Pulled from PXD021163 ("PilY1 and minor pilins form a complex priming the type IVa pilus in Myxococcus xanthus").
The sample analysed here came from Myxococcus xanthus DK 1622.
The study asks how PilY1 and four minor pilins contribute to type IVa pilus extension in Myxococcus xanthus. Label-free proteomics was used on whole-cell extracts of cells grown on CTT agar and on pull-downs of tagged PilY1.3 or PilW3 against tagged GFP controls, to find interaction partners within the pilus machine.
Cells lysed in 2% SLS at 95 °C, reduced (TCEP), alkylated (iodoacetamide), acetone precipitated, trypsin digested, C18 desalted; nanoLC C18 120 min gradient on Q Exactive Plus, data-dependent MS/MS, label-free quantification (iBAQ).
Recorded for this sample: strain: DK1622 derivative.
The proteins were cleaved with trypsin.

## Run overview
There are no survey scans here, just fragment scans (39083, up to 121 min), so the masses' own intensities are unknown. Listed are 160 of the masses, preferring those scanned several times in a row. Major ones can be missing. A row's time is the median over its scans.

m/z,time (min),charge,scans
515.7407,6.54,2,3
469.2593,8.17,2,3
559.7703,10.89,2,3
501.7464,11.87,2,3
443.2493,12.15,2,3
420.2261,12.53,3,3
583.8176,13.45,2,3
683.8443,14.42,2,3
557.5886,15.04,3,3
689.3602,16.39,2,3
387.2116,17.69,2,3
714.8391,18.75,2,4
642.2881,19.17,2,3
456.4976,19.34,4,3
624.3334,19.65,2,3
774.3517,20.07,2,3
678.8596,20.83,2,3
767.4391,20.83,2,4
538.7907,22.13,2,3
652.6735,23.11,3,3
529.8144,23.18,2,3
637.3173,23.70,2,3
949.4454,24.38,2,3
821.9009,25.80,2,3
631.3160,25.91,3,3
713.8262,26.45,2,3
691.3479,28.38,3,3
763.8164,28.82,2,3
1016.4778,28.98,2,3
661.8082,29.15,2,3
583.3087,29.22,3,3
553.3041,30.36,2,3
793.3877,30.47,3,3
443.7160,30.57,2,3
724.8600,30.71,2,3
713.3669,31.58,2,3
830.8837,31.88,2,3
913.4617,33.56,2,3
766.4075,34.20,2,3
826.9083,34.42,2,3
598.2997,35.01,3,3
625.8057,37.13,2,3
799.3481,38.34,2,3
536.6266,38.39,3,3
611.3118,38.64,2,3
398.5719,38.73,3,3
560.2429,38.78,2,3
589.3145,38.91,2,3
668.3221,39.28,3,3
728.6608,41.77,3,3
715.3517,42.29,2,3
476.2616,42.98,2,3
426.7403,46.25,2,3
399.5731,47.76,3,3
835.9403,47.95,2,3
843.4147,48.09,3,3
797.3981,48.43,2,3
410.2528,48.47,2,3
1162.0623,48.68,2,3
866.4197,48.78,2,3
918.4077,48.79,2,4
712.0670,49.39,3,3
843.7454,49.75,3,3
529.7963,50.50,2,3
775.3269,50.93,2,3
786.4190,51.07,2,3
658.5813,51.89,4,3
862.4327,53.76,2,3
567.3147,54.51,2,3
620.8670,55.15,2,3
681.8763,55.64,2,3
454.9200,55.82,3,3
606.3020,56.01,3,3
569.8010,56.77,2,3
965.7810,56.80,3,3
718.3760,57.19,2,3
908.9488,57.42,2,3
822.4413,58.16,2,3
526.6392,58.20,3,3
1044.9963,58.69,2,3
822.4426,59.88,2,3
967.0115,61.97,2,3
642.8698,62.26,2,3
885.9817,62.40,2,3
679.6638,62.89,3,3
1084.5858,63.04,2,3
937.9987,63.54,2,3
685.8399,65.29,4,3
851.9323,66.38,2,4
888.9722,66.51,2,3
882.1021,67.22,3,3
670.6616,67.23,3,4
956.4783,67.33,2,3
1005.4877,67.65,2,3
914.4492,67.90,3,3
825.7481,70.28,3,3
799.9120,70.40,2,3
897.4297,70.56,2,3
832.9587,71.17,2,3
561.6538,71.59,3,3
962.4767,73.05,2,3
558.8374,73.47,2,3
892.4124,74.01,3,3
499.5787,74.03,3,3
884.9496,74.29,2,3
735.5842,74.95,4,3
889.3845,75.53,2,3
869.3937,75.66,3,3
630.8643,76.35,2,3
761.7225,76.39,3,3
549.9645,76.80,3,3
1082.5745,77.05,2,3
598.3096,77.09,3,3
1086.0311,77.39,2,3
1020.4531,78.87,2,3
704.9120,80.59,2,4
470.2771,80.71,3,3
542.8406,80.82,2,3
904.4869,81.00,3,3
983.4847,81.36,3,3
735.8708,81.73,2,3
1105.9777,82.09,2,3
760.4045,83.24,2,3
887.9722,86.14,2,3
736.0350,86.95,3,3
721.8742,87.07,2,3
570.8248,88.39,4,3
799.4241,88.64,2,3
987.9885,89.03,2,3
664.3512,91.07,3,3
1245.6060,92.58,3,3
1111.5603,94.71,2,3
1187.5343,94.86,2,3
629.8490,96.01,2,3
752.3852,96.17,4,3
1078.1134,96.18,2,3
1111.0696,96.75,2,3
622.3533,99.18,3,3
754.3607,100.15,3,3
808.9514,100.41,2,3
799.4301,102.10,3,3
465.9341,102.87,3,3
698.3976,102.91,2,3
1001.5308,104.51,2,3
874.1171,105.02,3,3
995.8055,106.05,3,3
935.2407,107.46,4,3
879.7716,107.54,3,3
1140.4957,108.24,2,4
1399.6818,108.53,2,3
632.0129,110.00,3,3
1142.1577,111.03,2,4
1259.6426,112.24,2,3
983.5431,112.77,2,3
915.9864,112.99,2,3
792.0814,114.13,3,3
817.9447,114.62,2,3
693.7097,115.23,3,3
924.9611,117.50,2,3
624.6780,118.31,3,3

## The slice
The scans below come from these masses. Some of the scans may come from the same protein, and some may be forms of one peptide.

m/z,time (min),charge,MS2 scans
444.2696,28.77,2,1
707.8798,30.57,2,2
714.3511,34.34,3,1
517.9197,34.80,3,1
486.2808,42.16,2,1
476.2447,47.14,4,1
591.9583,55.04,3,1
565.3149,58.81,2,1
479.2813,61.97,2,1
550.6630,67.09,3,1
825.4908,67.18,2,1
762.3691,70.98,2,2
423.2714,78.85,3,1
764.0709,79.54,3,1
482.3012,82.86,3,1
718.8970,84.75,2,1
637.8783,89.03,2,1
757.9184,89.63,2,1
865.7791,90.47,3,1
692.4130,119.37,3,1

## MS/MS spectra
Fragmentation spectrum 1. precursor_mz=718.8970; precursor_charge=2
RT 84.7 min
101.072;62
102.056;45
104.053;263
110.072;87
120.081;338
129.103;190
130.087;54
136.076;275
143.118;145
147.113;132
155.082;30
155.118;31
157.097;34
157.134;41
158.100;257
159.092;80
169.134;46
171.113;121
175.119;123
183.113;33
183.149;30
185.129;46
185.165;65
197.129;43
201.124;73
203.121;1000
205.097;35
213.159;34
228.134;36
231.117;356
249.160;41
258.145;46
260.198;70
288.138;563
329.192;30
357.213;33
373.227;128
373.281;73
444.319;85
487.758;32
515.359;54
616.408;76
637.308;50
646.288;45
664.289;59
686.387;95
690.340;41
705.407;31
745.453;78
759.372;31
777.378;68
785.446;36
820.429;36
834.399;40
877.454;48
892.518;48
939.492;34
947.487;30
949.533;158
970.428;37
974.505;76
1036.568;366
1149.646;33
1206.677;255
What it could be:
1) MVGLSGFETAALIK: 0.99
Protein: histidine kinase (asgD, Q1CWW4)
Identified fragments: 203.121: a2, 288.138: b3, 1036.568: y10, 231.117: b2, 120.081: immonium F, 104.053: immonium M, 1206.677: y12, 129.103: y1-H2O, 949.533: y9, 143.118: GL-CO internal, 147.113: y1, 373.227: y7++, 171.113: GL internal, 444.319: y4, 745.453: y7, 616.408: y6, 201.124: LS internal, 373.281: y3, 260.198: y2, 130.087: y1-NH3, 515.359: y5, 892.518: y8, 258.145: GLS internal, 185.129: AL internal, 102.056: immonium E, 157.134: AL-CO internal, 205.097: GF internal, 157.097: VG internal, 183.113: LS-H2O internal, 1149.646: y11, 357.213: VGLS internal

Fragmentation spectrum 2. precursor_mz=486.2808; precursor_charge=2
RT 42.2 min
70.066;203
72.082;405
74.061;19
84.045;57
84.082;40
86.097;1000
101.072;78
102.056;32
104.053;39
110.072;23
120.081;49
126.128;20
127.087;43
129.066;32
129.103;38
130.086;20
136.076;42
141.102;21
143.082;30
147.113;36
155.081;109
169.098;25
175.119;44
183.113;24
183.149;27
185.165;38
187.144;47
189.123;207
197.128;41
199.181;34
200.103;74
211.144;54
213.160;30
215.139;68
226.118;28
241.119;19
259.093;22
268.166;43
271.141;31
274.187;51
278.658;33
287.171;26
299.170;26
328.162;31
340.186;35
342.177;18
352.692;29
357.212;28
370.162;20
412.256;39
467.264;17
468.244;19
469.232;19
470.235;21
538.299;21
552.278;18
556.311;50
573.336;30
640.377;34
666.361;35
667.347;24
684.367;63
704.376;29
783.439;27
What it could be:
1) LTAAQAQVLG: 0.99
Protein: Ribonuclease PH (rph, Q1DAT4)
Identified fragments: 86.097: immonium L/I, 72.082: immonium V, 189.123: y2, 101.072: immonium Q, 200.103: AQ internal, 215.139: b2, 684.367: b7, 84.045: immonium Q-NH3, 556.311: b6, 187.144: a2, 268.166: b3-H2O, 197.128: b2-H2O, 412.256: AQVL internal, 185.165: VL-CO internal, 666.361: b7-H2O, 271.141: AAQ internal, 328.162: QAQ internal, 213.160: VL internal, 143.082: AA internal, 357.212: b4, 783.439: b8, 299.170: AQV internal, 667.347: b7-NH3, 538.299: b6-H2O, 468.244: b5-NH3, 74.061: immonium T, 342.177: AAQA internal, 467.264: b5-H2O

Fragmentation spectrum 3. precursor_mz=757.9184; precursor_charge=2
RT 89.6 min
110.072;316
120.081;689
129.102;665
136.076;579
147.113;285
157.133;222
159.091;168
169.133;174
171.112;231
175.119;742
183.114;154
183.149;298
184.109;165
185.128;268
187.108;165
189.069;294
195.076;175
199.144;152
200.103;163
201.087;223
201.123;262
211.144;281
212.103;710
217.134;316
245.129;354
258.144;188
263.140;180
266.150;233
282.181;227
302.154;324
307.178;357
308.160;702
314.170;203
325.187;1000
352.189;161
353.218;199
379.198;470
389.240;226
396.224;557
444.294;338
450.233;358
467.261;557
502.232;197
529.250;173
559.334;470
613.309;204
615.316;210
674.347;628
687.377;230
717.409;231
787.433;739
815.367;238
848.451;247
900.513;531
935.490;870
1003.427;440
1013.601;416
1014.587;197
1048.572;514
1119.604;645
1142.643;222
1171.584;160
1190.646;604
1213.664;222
What it could be:
1) NPLAAISMSAGLLEK: 0.99
Protein: histidine kinase (asgD, Q1CWW4)
Identified fragments: 325.187: b3, 935.490: y9, 212.103: b2, 308.160: b3-NH3, 129.102: y1-H2O, 1119.604: y11, 1190.646: y12, 396.224: b4, 467.261: b5, 1048.572: y10, 379.198: b4-NH3, 450.233: b5-NH3, 307.178: b3-H2O, 183.149: PL-CO internal, 147.113: y1, 211.144: PL internal, 185.128: LA internal, 201.123: IS internal, 848.451: y8, 171.112: GL internal, 717.409: y7, 282.181: PLA internal, 389.240: y3, 157.133: LA-CO internal, 353.218: PLAA internal, 258.144: y2-H2O, 195.076: b2-NH3, 184.109: a2, 183.114: IS-H2O internal

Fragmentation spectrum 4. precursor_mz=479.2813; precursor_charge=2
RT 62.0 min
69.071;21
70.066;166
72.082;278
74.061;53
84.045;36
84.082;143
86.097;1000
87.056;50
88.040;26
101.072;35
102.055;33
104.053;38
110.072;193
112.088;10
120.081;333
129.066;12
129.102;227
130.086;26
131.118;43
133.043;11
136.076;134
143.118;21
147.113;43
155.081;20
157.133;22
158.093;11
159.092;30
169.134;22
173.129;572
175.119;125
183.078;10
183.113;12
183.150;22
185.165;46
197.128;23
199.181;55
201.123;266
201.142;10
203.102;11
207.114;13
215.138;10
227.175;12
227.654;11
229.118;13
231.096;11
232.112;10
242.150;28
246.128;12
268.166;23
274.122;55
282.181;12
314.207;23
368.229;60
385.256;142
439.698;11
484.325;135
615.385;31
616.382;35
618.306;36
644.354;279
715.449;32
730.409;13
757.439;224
What it could be:
1) SLLC(cam)VPLR: 0.99
Protein: histidine kinase (asgD, Q1CWW4)
Identified fragments: 86.097: immonium L/I, 173.129: a2, 644.354: y5, 72.082: immonium V, 201.123: b2, 757.439: y6, 70.066: immonium P, 385.256: y3, 484.325: y4, 175.119: y1, 368.229: y3-NH3, 274.122: LC(cam) internal, 199.181: LL-CO internal, 197.128: VP internal, 314.207: b3, 169.134: VP-CO internal, 246.128: LC(cam)-CO internal, 183.113: b2-H2O, 227.175: LL internal, 158.093: y1-NH3, 133.043: immonium C(cam), 112.088: immonium R-NH3

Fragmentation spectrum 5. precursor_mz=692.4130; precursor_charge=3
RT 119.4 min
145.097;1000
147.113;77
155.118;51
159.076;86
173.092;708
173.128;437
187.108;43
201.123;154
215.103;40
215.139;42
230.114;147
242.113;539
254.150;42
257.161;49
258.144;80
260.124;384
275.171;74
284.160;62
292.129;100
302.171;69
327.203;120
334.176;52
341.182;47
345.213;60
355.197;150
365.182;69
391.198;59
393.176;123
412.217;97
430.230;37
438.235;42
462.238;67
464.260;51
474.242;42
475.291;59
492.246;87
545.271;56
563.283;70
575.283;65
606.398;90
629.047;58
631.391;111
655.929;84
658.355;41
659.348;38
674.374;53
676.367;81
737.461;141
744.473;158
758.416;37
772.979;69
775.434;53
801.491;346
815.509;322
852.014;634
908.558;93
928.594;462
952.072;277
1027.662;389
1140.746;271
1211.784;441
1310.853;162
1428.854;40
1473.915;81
What it could be:
1) TASITGAYVALVLALRSLQK: 0.99
Protein: Ribonuclease PH (rph, Q1DAT4)
Identified fragments: 145.097: a2, 173.092: b2, 852.014: y16++, 242.113: b3-H2O, 928.594: y8, 1211.784: y11, 173.128: SI-CO internal, 1027.662: y9, 260.124: b3, 801.491: y15++, 815.509: y7, 952.072: y18++, 1140.746: y10, 1310.853: y12, 744.473: y6, 201.123: SI internal, 355.197: b4-H2O, 230.114: TGA internal, 737.461: y13++, 393.176: TGAY internal, 631.391: y5, 292.129: GAY internal, 908.558: y17++, 606.398: y11++, 159.076: AS internal, 655.929: y12++, 1473.915: y13, 258.144: y2-NH3, 147.113: y1, 275.171: y2, 772.979: y14++, 302.171: SIT internal, 284.160: SIT-H2O internal, 475.291: y4, 391.198: GAYV internal, 334.176: AYV internal, 257.161: y2-H2O, 215.139: IT internal

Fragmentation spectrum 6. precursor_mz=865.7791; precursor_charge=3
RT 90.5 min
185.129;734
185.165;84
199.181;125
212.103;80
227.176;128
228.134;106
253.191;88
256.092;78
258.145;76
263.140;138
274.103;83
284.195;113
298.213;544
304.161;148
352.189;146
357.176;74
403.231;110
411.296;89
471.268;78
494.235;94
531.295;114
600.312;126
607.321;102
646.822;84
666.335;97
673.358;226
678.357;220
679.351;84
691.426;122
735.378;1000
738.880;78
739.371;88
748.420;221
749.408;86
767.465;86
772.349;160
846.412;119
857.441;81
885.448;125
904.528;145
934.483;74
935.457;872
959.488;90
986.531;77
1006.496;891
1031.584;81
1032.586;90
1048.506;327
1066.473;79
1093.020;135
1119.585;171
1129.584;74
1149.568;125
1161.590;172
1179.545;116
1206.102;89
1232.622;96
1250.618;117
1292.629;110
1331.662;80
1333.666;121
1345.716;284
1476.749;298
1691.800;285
What it could be:
1) ALLLENIHPSAGEMLAAEGFQVER: 0.99
Protein: D-3-phosphoglycerate dehydrogenase (serA, Q1CYP3)
Identified fragments: 735.378: y6, 1006.496: y9, 935.457: y8, 185.129: b2, 298.213: b3, 1476.749: b14, 1691.800: y16, 1345.716: b13, 673.358: b13++, 678.357: y5, 1119.585: y10, 304.161: y2, 904.528: b8, 1093.020: y20++, 227.176: LL internal, 199.181: LL-CO internal, 1149.568: y21++, 846.412: y16++, 1250.618: y11, 531.295: y4, 403.231: y3, 228.134: NI internal, 1232.622: y11-H2O, 494.235: ENIH internal, 959.488: b19++, 411.296: b4, 1206.102: y22++, 767.465: b7, 738.880: b14++, 357.176: LEN internal

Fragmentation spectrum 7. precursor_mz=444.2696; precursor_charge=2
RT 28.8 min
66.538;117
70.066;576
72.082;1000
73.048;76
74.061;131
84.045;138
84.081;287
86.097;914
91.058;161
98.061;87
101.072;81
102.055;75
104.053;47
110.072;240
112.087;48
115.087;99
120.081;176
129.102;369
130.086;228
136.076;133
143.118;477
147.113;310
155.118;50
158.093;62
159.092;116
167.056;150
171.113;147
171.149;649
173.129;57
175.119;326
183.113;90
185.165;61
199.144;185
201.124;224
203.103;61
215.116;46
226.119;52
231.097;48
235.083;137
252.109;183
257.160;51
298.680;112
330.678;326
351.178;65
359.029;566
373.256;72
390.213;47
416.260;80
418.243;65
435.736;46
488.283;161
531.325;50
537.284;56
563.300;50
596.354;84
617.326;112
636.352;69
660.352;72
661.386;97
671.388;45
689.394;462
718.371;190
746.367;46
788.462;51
What it could be:
1) VVGTLSVGR: 0.99
Protein: histidine kinase (asgD, Q1CWW4)
Identified fragments: 72.082: immonium V, 86.097: immonium L/I, 171.149: a2, 689.394: y7, 175.119: y1, 199.144: b2, 74.061: immonium T, 418.243: y4, 158.093: y1-NH3, 257.160: y5-H2O++, 788.462: y8, 531.325: y5, 112.087: immonium R-NH3, 215.116: y2-NH3, 671.388: y7-H2O

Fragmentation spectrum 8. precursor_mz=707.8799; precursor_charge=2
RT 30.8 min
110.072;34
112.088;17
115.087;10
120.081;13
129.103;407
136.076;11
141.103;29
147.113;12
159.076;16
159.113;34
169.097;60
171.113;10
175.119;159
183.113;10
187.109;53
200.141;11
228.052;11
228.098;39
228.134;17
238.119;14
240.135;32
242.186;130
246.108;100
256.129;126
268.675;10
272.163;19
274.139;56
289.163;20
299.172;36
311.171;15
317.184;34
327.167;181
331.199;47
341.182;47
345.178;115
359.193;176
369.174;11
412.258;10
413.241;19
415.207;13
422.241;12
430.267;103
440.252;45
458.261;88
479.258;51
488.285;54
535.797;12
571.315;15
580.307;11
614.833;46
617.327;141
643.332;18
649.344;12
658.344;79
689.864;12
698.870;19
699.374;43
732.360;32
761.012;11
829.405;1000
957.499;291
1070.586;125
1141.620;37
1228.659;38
What it could be:
1) VSSALKPDELAER: 0.99
Protein: D-3-phosphoglycerate dehydrogenase (serA, Q1CYP3)
Identified fragments: 829.405: y7, 957.499: y8, 327.167: b4-H2O, 359.193: SSAL internal, 175.119: y1, 617.327: y5, 242.186: LK internal, 256.129: b3-H2O, 1070.586: y9, 345.178: b4, 430.267: a5, 246.108: SSA internal, 458.261: b5, 658.344: y12++, 169.097: b2-H2O, 274.139: b3, 488.285: y4, 187.109: b2, 479.258: y8++, 341.182: KPD internal, 614.833: y11++, 440.252: b5-H2O, 699.374: p-NH3++, 228.098: SSA-H2O internal, 1228.659: y11, 1141.620: y10, 159.113: a2, 317.184: a4, 732.360: y6, 272.163: SAL internal, 698.870: p-H2O++, 112.088: immonium R-NH3, 159.076: SA internal, 571.315: y10++, 415.207: y7++, 535.797: y9++, 649.344: y12-H2O++

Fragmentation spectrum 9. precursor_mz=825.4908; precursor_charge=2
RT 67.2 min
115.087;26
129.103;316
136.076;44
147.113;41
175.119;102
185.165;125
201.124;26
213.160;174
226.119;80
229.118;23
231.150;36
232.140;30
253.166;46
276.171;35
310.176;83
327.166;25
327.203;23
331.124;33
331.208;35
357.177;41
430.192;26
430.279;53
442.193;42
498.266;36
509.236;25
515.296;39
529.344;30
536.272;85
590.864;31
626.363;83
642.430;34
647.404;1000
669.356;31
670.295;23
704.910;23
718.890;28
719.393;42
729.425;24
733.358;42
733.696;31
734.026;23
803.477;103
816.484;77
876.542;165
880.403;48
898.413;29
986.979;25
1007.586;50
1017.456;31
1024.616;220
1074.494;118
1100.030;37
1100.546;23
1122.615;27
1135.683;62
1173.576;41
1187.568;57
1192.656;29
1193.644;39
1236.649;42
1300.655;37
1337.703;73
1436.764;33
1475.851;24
What it could be:
1) GALDLRPVVLTPGVSR: 0.90
Protein: Ribonuclease PH (rph, Q1DAT4)
Identified fragments: 647.404: y12++, 1024.616: y10, 213.160: VL internal, 185.165: VL-CO internal, 175.119: y1, 626.363: b6, 816.484: p-H2O++, 1135.683: b11, 1007.586: y10-NH3, 357.177: b4, 515.296: y5, 498.266: y5-NH3, 590.864: y11++, 201.124: LD-CO internal, 729.425: y7, 1475.851: b15, 229.118: LD internal
Apparently also in the isolation window: KFPQTDIDEVILGHTNEPEYK (3+), giving 147.113: y1, 276.171: b2, 310.176: y2, 536.272: y4, 880.403: y7, 1173.576: b10, 1187.568: y10, 1300.655: y11

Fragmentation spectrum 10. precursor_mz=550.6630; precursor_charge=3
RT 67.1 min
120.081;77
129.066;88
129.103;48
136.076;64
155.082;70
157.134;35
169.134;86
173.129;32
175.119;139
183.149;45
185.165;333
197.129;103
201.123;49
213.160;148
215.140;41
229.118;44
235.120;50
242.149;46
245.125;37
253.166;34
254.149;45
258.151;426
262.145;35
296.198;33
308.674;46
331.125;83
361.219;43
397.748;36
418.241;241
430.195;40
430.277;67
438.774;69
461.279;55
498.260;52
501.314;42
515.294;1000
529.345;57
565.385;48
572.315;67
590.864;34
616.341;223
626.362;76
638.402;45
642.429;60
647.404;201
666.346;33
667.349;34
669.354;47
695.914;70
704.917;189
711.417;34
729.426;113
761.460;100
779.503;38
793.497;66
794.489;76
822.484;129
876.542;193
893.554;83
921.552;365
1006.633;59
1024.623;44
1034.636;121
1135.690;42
Same neutral mass as scan 9, in a different charge state and at about the same time. The peaks in common include scan 9's b6, b11, y1, y5, y7, y10, y11++ and y12++.
What it could be:
1) GALDLRPVVLTPGVSR: 0.99
Protein: Ribonuclease PH (rph, Q1DAT4)
Identified fragments: 515.294: y5, 258.151: y5++, 921.552: b9, 185.165: VL-CO internal, 418.241: y4, 616.341: y6, 647.404: y12++, 704.917: y13++, 213.160: VL internal, 175.119: y1, 822.484: b8, 1034.636: b10, 729.426: y7, 197.129: PV internal, 761.460: y14++, 129.066: b2, 169.134: PV-CO internal, 893.554: a9, 626.362: b6, 794.489: a8, 155.082: PG internal, 695.914: y13-H2O++, 461.279: b9++, 201.123: LD-CO internal, 242.149: b3, 308.674: y6++, 638.402: y12-H2O++, 254.149: PGV internal, 1024.623: y10, 229.118: LD internal, 361.219: y3, 1135.690: b11, 215.140: LT internal, 245.125: y2-NH3, 590.864: y11++, 711.417: y7-H2O, 296.198: PVV internal

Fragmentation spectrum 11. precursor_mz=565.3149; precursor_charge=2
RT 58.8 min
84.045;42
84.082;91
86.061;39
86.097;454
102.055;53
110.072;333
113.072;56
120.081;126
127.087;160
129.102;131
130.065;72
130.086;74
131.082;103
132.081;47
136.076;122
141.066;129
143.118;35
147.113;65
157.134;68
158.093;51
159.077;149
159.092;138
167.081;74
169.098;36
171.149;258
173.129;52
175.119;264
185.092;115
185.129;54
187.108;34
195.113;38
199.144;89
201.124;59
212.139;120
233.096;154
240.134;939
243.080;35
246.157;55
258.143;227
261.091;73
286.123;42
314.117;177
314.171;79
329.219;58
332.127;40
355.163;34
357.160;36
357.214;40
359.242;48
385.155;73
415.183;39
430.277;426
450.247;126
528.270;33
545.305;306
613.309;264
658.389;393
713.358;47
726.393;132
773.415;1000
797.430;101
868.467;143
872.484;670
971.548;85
What it could be:
1) GTVVDIDALAR: 0.99
Protein: D-3-phosphoglycerate dehydrogenase (serA, Q1CYP3)
Identified fragments: 773.415: y7, 240.134: b3-H2O, 872.484: y8, 86.097: immonium L/I, 430.277: y4, 658.389: y6, 545.305: y5, 175.119: y1, 171.149: VV-CO internal, 258.143: b3, 159.077: b2, 141.066: b2-H2O, 131.082: a2, 199.144: VV internal, 971.548: y9, 314.171: VVD internal, 157.134: AL-CO internal, 201.124: TV internal, 329.219: a4, 246.157: y2, 185.129: AL internal, 173.129: TV-CO internal, 158.093: y1-NH3, 359.242: y3, 357.214: b4, 415.183: DIDA internal

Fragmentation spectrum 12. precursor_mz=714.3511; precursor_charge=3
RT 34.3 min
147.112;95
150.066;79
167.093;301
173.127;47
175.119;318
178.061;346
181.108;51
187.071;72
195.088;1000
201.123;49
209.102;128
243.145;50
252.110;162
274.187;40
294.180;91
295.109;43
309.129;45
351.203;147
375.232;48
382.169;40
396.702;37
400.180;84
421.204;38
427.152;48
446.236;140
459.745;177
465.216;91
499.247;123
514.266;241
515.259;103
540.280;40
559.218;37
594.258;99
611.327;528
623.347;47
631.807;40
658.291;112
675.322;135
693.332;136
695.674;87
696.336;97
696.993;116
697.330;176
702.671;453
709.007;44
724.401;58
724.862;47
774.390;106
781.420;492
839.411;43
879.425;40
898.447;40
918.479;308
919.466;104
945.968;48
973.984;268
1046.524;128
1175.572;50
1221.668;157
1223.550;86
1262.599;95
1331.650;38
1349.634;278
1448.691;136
What it could be:
1) GHGGGVEVVSSEQHGTTFTVR: 0.99
Protein: histidine kinase (asgD, Q1CWW4)
Identified fragments: 195.088: b2, 781.420: y7, 175.119: y1, 918.479: y8, 167.093: a2, 1349.634: y12, 973.984: y19++, 459.745: y8++, 252.110: b3, 1448.691: y13, 693.332: b8, 675.322: y12++, 1046.524: y9, 774.390: y14++, 515.259: y9-NH3++, 594.258: b7, 1262.599: y11, 465.216: b6, 1223.550: b13, 724.401: y6, 1175.572: y10, 201.123: TV internal, 375.232: y3, 623.347: y5, 173.127: TV-CO internal, 724.862: y13++, 309.129: b4, 879.425: b10, 631.807: y11++, 274.187: y2, 1331.650: y12-H2O, 396.702: b9++

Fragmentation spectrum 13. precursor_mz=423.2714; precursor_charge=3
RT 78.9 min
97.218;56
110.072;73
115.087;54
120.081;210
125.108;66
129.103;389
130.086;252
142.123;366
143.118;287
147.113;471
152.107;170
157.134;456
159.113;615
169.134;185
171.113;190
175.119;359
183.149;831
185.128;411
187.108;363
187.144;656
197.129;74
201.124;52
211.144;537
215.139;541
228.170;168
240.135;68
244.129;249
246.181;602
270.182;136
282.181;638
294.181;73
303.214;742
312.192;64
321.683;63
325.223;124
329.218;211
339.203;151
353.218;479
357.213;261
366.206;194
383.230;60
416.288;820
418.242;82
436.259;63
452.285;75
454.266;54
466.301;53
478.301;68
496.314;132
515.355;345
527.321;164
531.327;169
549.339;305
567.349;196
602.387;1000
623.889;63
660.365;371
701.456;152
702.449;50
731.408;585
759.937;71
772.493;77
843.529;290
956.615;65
What it could be:
1) LTPLAAVSVGIVK: 0.99
Protein: Ribonuclease PH (rph, Q1DAT4)
Identified fragments: 602.387: y6, 416.288: y4, 187.144: a2, 282.181: PLA internal, 246.181: y2, 215.139: b2, 353.218: PLAA internal, 147.113: y1, 129.103: y1-H2O, 515.355: y5, 549.339: b6-H2O, 843.529: y9, 357.213: AVSV internal, 130.086: y1-NH3, 244.129: SVG internal, 567.349: b6, 228.170: y2-H2O, 701.456: y7, 270.182: VGI internal, 496.314: b5, 772.493: y8, 452.285: PLAAV internal, 197.129: b2-H2O, 294.181: b3-H2O, 478.301: b5-H2O, 956.615: y10, 312.192: b3, 383.230: TPLA internal

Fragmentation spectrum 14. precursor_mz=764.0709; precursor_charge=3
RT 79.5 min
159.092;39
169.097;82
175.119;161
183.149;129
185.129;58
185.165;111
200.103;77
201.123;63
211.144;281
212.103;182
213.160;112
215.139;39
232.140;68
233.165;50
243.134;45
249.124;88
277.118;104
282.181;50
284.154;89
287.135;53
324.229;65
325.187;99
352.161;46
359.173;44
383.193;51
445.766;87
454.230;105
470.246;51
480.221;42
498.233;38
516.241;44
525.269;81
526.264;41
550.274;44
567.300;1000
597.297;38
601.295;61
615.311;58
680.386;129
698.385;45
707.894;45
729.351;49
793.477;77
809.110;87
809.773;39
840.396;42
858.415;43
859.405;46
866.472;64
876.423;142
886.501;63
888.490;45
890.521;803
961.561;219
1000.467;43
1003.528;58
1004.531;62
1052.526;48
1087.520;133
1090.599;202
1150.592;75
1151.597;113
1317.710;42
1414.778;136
What it could be:
1) AGASTGAVNFPNIEAPLIPGTHR: 0.99
Protein: D-3-phosphoglycerate dehydrogenase (serA, Q1CYP3)
Identified fragments: 567.300: y5, 890.521: y8, 211.144: PL internal, 961.561: y9, 1090.599: y10, 212.103: PN internal, 175.119: y1, 876.423: b10, 1414.778: y13, 1087.520: b12, 680.386: y6, 183.149: PL-CO internal, 454.230: PNIE internal, 325.187: PNI internal, 284.154: y5++, 445.766: y8++, 169.097: AP internal, 525.269: PNIEA internal, 793.477: y7, 200.103: b3, 324.229: PLI internal, 615.311: b8, 287.135: b4, 470.246: y4, 282.181: APL internal, 729.351: b9, 859.405: b10-NH3, 707.894: y13++, 243.134: IE internal, 516.241: b7, 359.173: NFP internal, 550.274: y5-NH3, 858.415: b10-H2O, 215.139: IE-CO internal, 498.233: b7-H2O, 597.297: b8-H2O

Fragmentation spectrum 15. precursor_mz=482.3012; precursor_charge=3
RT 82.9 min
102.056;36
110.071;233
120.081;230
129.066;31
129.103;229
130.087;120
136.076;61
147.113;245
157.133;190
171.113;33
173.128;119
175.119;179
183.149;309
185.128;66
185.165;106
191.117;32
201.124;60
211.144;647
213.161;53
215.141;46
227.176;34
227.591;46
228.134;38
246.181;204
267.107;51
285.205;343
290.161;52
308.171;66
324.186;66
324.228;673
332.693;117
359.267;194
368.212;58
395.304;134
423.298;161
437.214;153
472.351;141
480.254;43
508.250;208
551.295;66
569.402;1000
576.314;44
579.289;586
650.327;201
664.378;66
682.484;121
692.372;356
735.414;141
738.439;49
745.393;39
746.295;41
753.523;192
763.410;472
What it could be:
1) GLHEAALALPLLVK: 0.99
Protein: histidine kinase (asgD, Q1CWW4)
Identified fragments: 569.402: y5, 324.228: LPL internal, 211.144: LP internal, 579.289: b6, 763.410: b8, 692.372: b7, 285.205: y5++, 183.149: LP-CO internal, 147.113: y1, 110.071: immonium H, 129.103: y1-H2O, 508.250: b5, 246.181: y2, 359.267: y3, 753.523: y7, 157.133: AL-CO internal, 423.298: PLLV internal, 437.214: b4, 735.414: a8, 472.351: y4, 682.484: y6, 130.087: y1-NH3, 185.165: LV-CO internal, 551.295: a6, 308.171: b3, 664.378: a7, 185.128: AL internal, 213.161: LV internal, 290.161: b3-H2O, 267.107: HE internal, 480.254: a5, 745.393: b8-H2O, 102.056: immonium E, 227.176: LL internal, 171.113: b2

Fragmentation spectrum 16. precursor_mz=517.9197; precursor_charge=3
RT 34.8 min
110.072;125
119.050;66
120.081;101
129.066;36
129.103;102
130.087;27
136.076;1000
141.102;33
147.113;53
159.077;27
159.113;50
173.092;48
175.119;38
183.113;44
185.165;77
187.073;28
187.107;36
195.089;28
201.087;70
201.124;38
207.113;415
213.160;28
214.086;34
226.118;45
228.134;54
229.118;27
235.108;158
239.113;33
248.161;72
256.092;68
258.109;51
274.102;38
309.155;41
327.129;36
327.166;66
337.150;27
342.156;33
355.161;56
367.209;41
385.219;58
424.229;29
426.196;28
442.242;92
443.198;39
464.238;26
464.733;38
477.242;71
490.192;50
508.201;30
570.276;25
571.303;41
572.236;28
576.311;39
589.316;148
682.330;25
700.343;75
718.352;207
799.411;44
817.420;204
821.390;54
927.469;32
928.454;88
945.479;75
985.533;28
What it could be:
1) YAEGSVQVEFGHTK: 0.99
Protein: Ribonuclease PH (rph, Q1DAT4)
Identified fragments: 136.076: immonium Y, 207.113: a2, 718.352: y6, 817.420: y7, 235.108: b2, 110.072: immonium H, 129.103: y1-H2O, 120.081: immonium F, 442.242: y4, 928.454: y8-NH3, 945.479: y8, 700.343: y6-H2O, 248.161: y2, 201.087: AE internal, 256.092: EGS-H2O internal, 385.219: y3, 228.134: VQ internal, 147.113: y1, 258.109: AEG internal, 490.192: b5-H2O, 159.113: SV-CO internal, 173.092: AE-CO internal, 799.411: y7-H2O, 367.209: y3-H2O, 571.303: y5-H2O, 274.102: EGS internal, 201.124: VE-CO internal, 464.733: y8-NH3++, 187.107: SV internal, 342.156: FGH internal, 239.113: HT internal, 927.469: y8-H2O, 508.201: b5, 424.229: y4-H2O, 187.073: EG internal, 195.089: GH internal, 159.077: EG-CO internal, 130.087: y1-NH3, 229.118: VE internal, 464.238: y8-H2O++

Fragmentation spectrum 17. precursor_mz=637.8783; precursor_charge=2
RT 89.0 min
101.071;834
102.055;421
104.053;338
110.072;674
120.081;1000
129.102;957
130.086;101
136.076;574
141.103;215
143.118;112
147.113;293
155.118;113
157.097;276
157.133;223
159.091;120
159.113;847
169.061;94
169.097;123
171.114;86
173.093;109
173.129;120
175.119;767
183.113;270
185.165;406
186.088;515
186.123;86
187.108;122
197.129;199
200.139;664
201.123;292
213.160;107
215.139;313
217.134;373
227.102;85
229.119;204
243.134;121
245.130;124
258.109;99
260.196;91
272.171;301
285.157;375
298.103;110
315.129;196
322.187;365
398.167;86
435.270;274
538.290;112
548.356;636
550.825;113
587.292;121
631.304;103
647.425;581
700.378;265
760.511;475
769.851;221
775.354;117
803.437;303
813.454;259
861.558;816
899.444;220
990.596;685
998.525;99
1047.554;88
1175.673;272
What it could be:
1) VGQETLVLLFR: 0.99
Protein: FHA/GAF domain protein (MXAN_6571, Q1CY30)
Identified fragments: 120.081: immonium F, 129.102: a2, 101.071: immonium Q, 861.558: y7, 175.119: y1, 990.596: y8, 548.356: y4, 647.425: y5, 760.511: y6, 102.055: immonium E, 285.157: b3, 322.187: y2, 157.097: b2, 435.270: y3, 1175.673: y10, 315.129: GQE internal, 550.825: y9-H2O++

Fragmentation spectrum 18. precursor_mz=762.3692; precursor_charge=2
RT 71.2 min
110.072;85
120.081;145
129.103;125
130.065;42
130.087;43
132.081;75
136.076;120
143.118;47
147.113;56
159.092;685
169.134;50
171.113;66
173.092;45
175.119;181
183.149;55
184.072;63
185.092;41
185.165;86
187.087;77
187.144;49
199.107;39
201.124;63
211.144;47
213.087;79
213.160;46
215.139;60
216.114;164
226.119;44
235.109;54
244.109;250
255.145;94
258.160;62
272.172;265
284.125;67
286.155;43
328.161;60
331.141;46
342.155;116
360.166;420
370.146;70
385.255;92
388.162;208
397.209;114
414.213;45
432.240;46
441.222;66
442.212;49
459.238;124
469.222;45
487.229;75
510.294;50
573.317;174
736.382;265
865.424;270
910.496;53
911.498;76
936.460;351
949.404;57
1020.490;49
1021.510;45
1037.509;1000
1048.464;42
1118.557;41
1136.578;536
What it could be:
1) GSGWVTAEYGMLPR: 0.99
Protein: Ribonuclease PH (rph, Q1DAT4)
Identified fragments: 1037.509: y9, 159.092: immonium W, 1136.578: y10, 360.166: a4, 936.460: y8, 865.424: y7, 272.172: y2, 736.382: y6, 244.109: GW internal, 388.162: b4, 175.119: y1, 573.317: y5, 216.114: GW-CO internal, 459.238: a5, 136.076: immonium Y, 255.145: y2-NH3, 385.255: y3, 487.229: b5, 184.072: b3-H2O, 201.124: VT internal, 258.160: WV-CO internal, 183.149: LP-CO internal, 1020.490: y9-NH3, 211.144: LP internal, 331.141: SGW internal, 173.092: TA internal, 469.222: b5-H2O, 286.155: WV internal, 1118.557: y10-H2O

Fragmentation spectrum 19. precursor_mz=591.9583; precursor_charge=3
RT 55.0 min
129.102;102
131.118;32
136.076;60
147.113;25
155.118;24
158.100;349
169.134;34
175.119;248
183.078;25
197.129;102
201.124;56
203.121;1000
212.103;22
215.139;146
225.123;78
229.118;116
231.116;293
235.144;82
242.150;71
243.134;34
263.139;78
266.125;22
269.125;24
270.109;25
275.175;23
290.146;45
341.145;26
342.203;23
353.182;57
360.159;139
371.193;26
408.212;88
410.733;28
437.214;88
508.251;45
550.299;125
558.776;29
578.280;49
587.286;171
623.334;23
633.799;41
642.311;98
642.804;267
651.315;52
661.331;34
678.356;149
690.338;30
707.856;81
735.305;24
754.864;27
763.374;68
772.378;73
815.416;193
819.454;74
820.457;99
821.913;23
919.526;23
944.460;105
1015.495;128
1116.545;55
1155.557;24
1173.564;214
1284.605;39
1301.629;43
What it could be:
1) MVELQGTAEHQLFDR: 0.99
Protein: Ribonuclease PH (rph, Q1DAT4)
Identified fragments: 203.121: a2, 231.116: b2, 642.804: y11-NH3++, 175.119: y1, 1173.564: y10, 815.416: y6, 587.286: y10++, 678.356: y5, 215.139: EL-CO internal, 360.159: b3, 1015.495: y8, 550.299: y4, 229.118: VE internal, 944.460: y7, 642.311: y11-H2O++, 437.214: y3, 408.212: y6++, 707.856: y12++, 225.123: EL-H2O internal, 772.378: y13++, 242.150: LQ internal, 763.374: y13-H2O++, 353.182: ELQ-H2O internal, 201.124: VE-CO internal, 1116.545: y9, 651.315: y11++, 578.280: y10-H2O++, 290.146: y2, 508.251: y8++, 1301.629: y11, 1284.605: y11-NH3, 243.134: EL internal, 661.331: y5-NH3, 558.776: y9++, 371.193: ELQ internal, 1155.557: y10-H2O, 342.203: VEL internal, 821.913: y14++, 266.125: HQ internal

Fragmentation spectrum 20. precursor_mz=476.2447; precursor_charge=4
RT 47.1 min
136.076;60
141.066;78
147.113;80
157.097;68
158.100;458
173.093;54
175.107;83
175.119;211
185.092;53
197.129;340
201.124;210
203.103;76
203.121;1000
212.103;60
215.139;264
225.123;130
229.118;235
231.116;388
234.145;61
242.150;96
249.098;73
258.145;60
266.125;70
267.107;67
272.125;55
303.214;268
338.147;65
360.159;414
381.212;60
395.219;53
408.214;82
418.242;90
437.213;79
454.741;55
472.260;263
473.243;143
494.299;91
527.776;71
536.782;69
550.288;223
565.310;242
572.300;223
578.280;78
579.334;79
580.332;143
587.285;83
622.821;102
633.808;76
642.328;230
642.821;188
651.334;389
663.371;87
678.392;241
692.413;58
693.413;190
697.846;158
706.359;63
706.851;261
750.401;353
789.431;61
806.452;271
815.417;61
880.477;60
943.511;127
Compared with scan 19, this peptide measures about 128.10 Da heavier. Shared peaks include that scan's b2 and b3. Shifted by that mass: scan 19's y1 to 303.214 (y2 here), y2 to 418.242 (y3 here), y3 to 565.310 (y4 here), y4 to 678.392 (y5 here), y5 to 806.452 (y6 here).
What it could be:
1) MVELQGTAEHQLFDRK: 0.99
Protein: Ribonuclease PH (rph, Q1DAT4)
Identified fragments: 203.121: a2, 360.159: b3, 651.334: y11++, 231.116: b2, 806.452: y6, 303.214: y2, 472.260: y7++, 706.851: y12-NH3++, 565.310: y4, 678.392: y5, 229.118: VE internal, 642.328: y11-H2O++, 572.300: y9++, 201.124: VE-CO internal, 642.821: y11-NH3++, 473.243: b4, 943.511: y7, 622.821: y10++, 242.150: LQ internal, 418.242: y3, 147.113: y1, 249.098: EH-H2O internal, 527.776: y8-H2O++, 266.125: HQ internal, 536.782: y8++, 267.107: EH internal, 338.147: AEH internal, 706.359: y12-H2O++, 789.431: y6-NH3, 173.093: TA internal, 395.219: y6-NH3++

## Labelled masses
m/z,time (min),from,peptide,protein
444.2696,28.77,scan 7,VVGTLSVGR,asgD
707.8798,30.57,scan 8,VSSALKPDELAER,serA
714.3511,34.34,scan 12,GHGGGVEVVSSEQHGTTFTVR,asgD
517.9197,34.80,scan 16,YAEGSVQVEFGHTK,rph
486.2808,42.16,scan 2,LTAAQAQVLG,rph
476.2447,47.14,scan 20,MVELQGTAEHQLFDRK,rph
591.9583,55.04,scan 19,MVELQGTAEHQLFDR,rph
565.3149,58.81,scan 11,GTVVDIDALAR,serA
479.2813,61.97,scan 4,SLLC(cam)VPLR,asgD
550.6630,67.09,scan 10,GALDLRPVVLTPGVSR,rph
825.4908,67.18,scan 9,GALDLRPVVLTPGVSR,rph
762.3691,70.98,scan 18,GSGWVTAEYGMLPR,rph
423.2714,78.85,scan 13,LTPLAAVSVGIVK,rph
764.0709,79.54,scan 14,AGASTGAVNFPNIEAPLIPGTHR,serA
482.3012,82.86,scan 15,GLHEAALALPLLVK,asgD
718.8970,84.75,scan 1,MVGLSGFETAALIK,asgD
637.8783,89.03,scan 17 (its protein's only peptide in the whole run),VGQETLVLLFR,FHA/GAF domain protein (Q1CY30) (rests on one peptide)
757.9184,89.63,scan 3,NPLAAISMSAGLLEK,asgD
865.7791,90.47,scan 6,ALLLENIHPSAGEMLAAEGFQVER,serA
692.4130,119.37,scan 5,TASITGAYVALVLALRSLQK,rph

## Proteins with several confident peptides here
- Scans 1, 3, 4, 7, 12 and 15: 6 peptides of histidine kinase (asgD, Q1CWW4). These scans cover residues 105-118, 308-321, 482-489, 494-502, 564-578 and 747-767 of its 773 residues.
- Scans 2, 5, 9, 10, 13, 16, 18, 19 and 20: 8 peptides of Ribonuclease PH (rph, Q1DAT4). These scans cover residues 7-36, 55-68, 127-146, 156-168, 197-212 and 228-237 of its 237 residues.
- Scans 6, 8, 11 and 14: 4 peptides of D-3-phosphoglycerate dehydrogenase (serA, Q1CYP3). These scans cover residues 22-58, 249-259 and 326-348 of its 417 residues.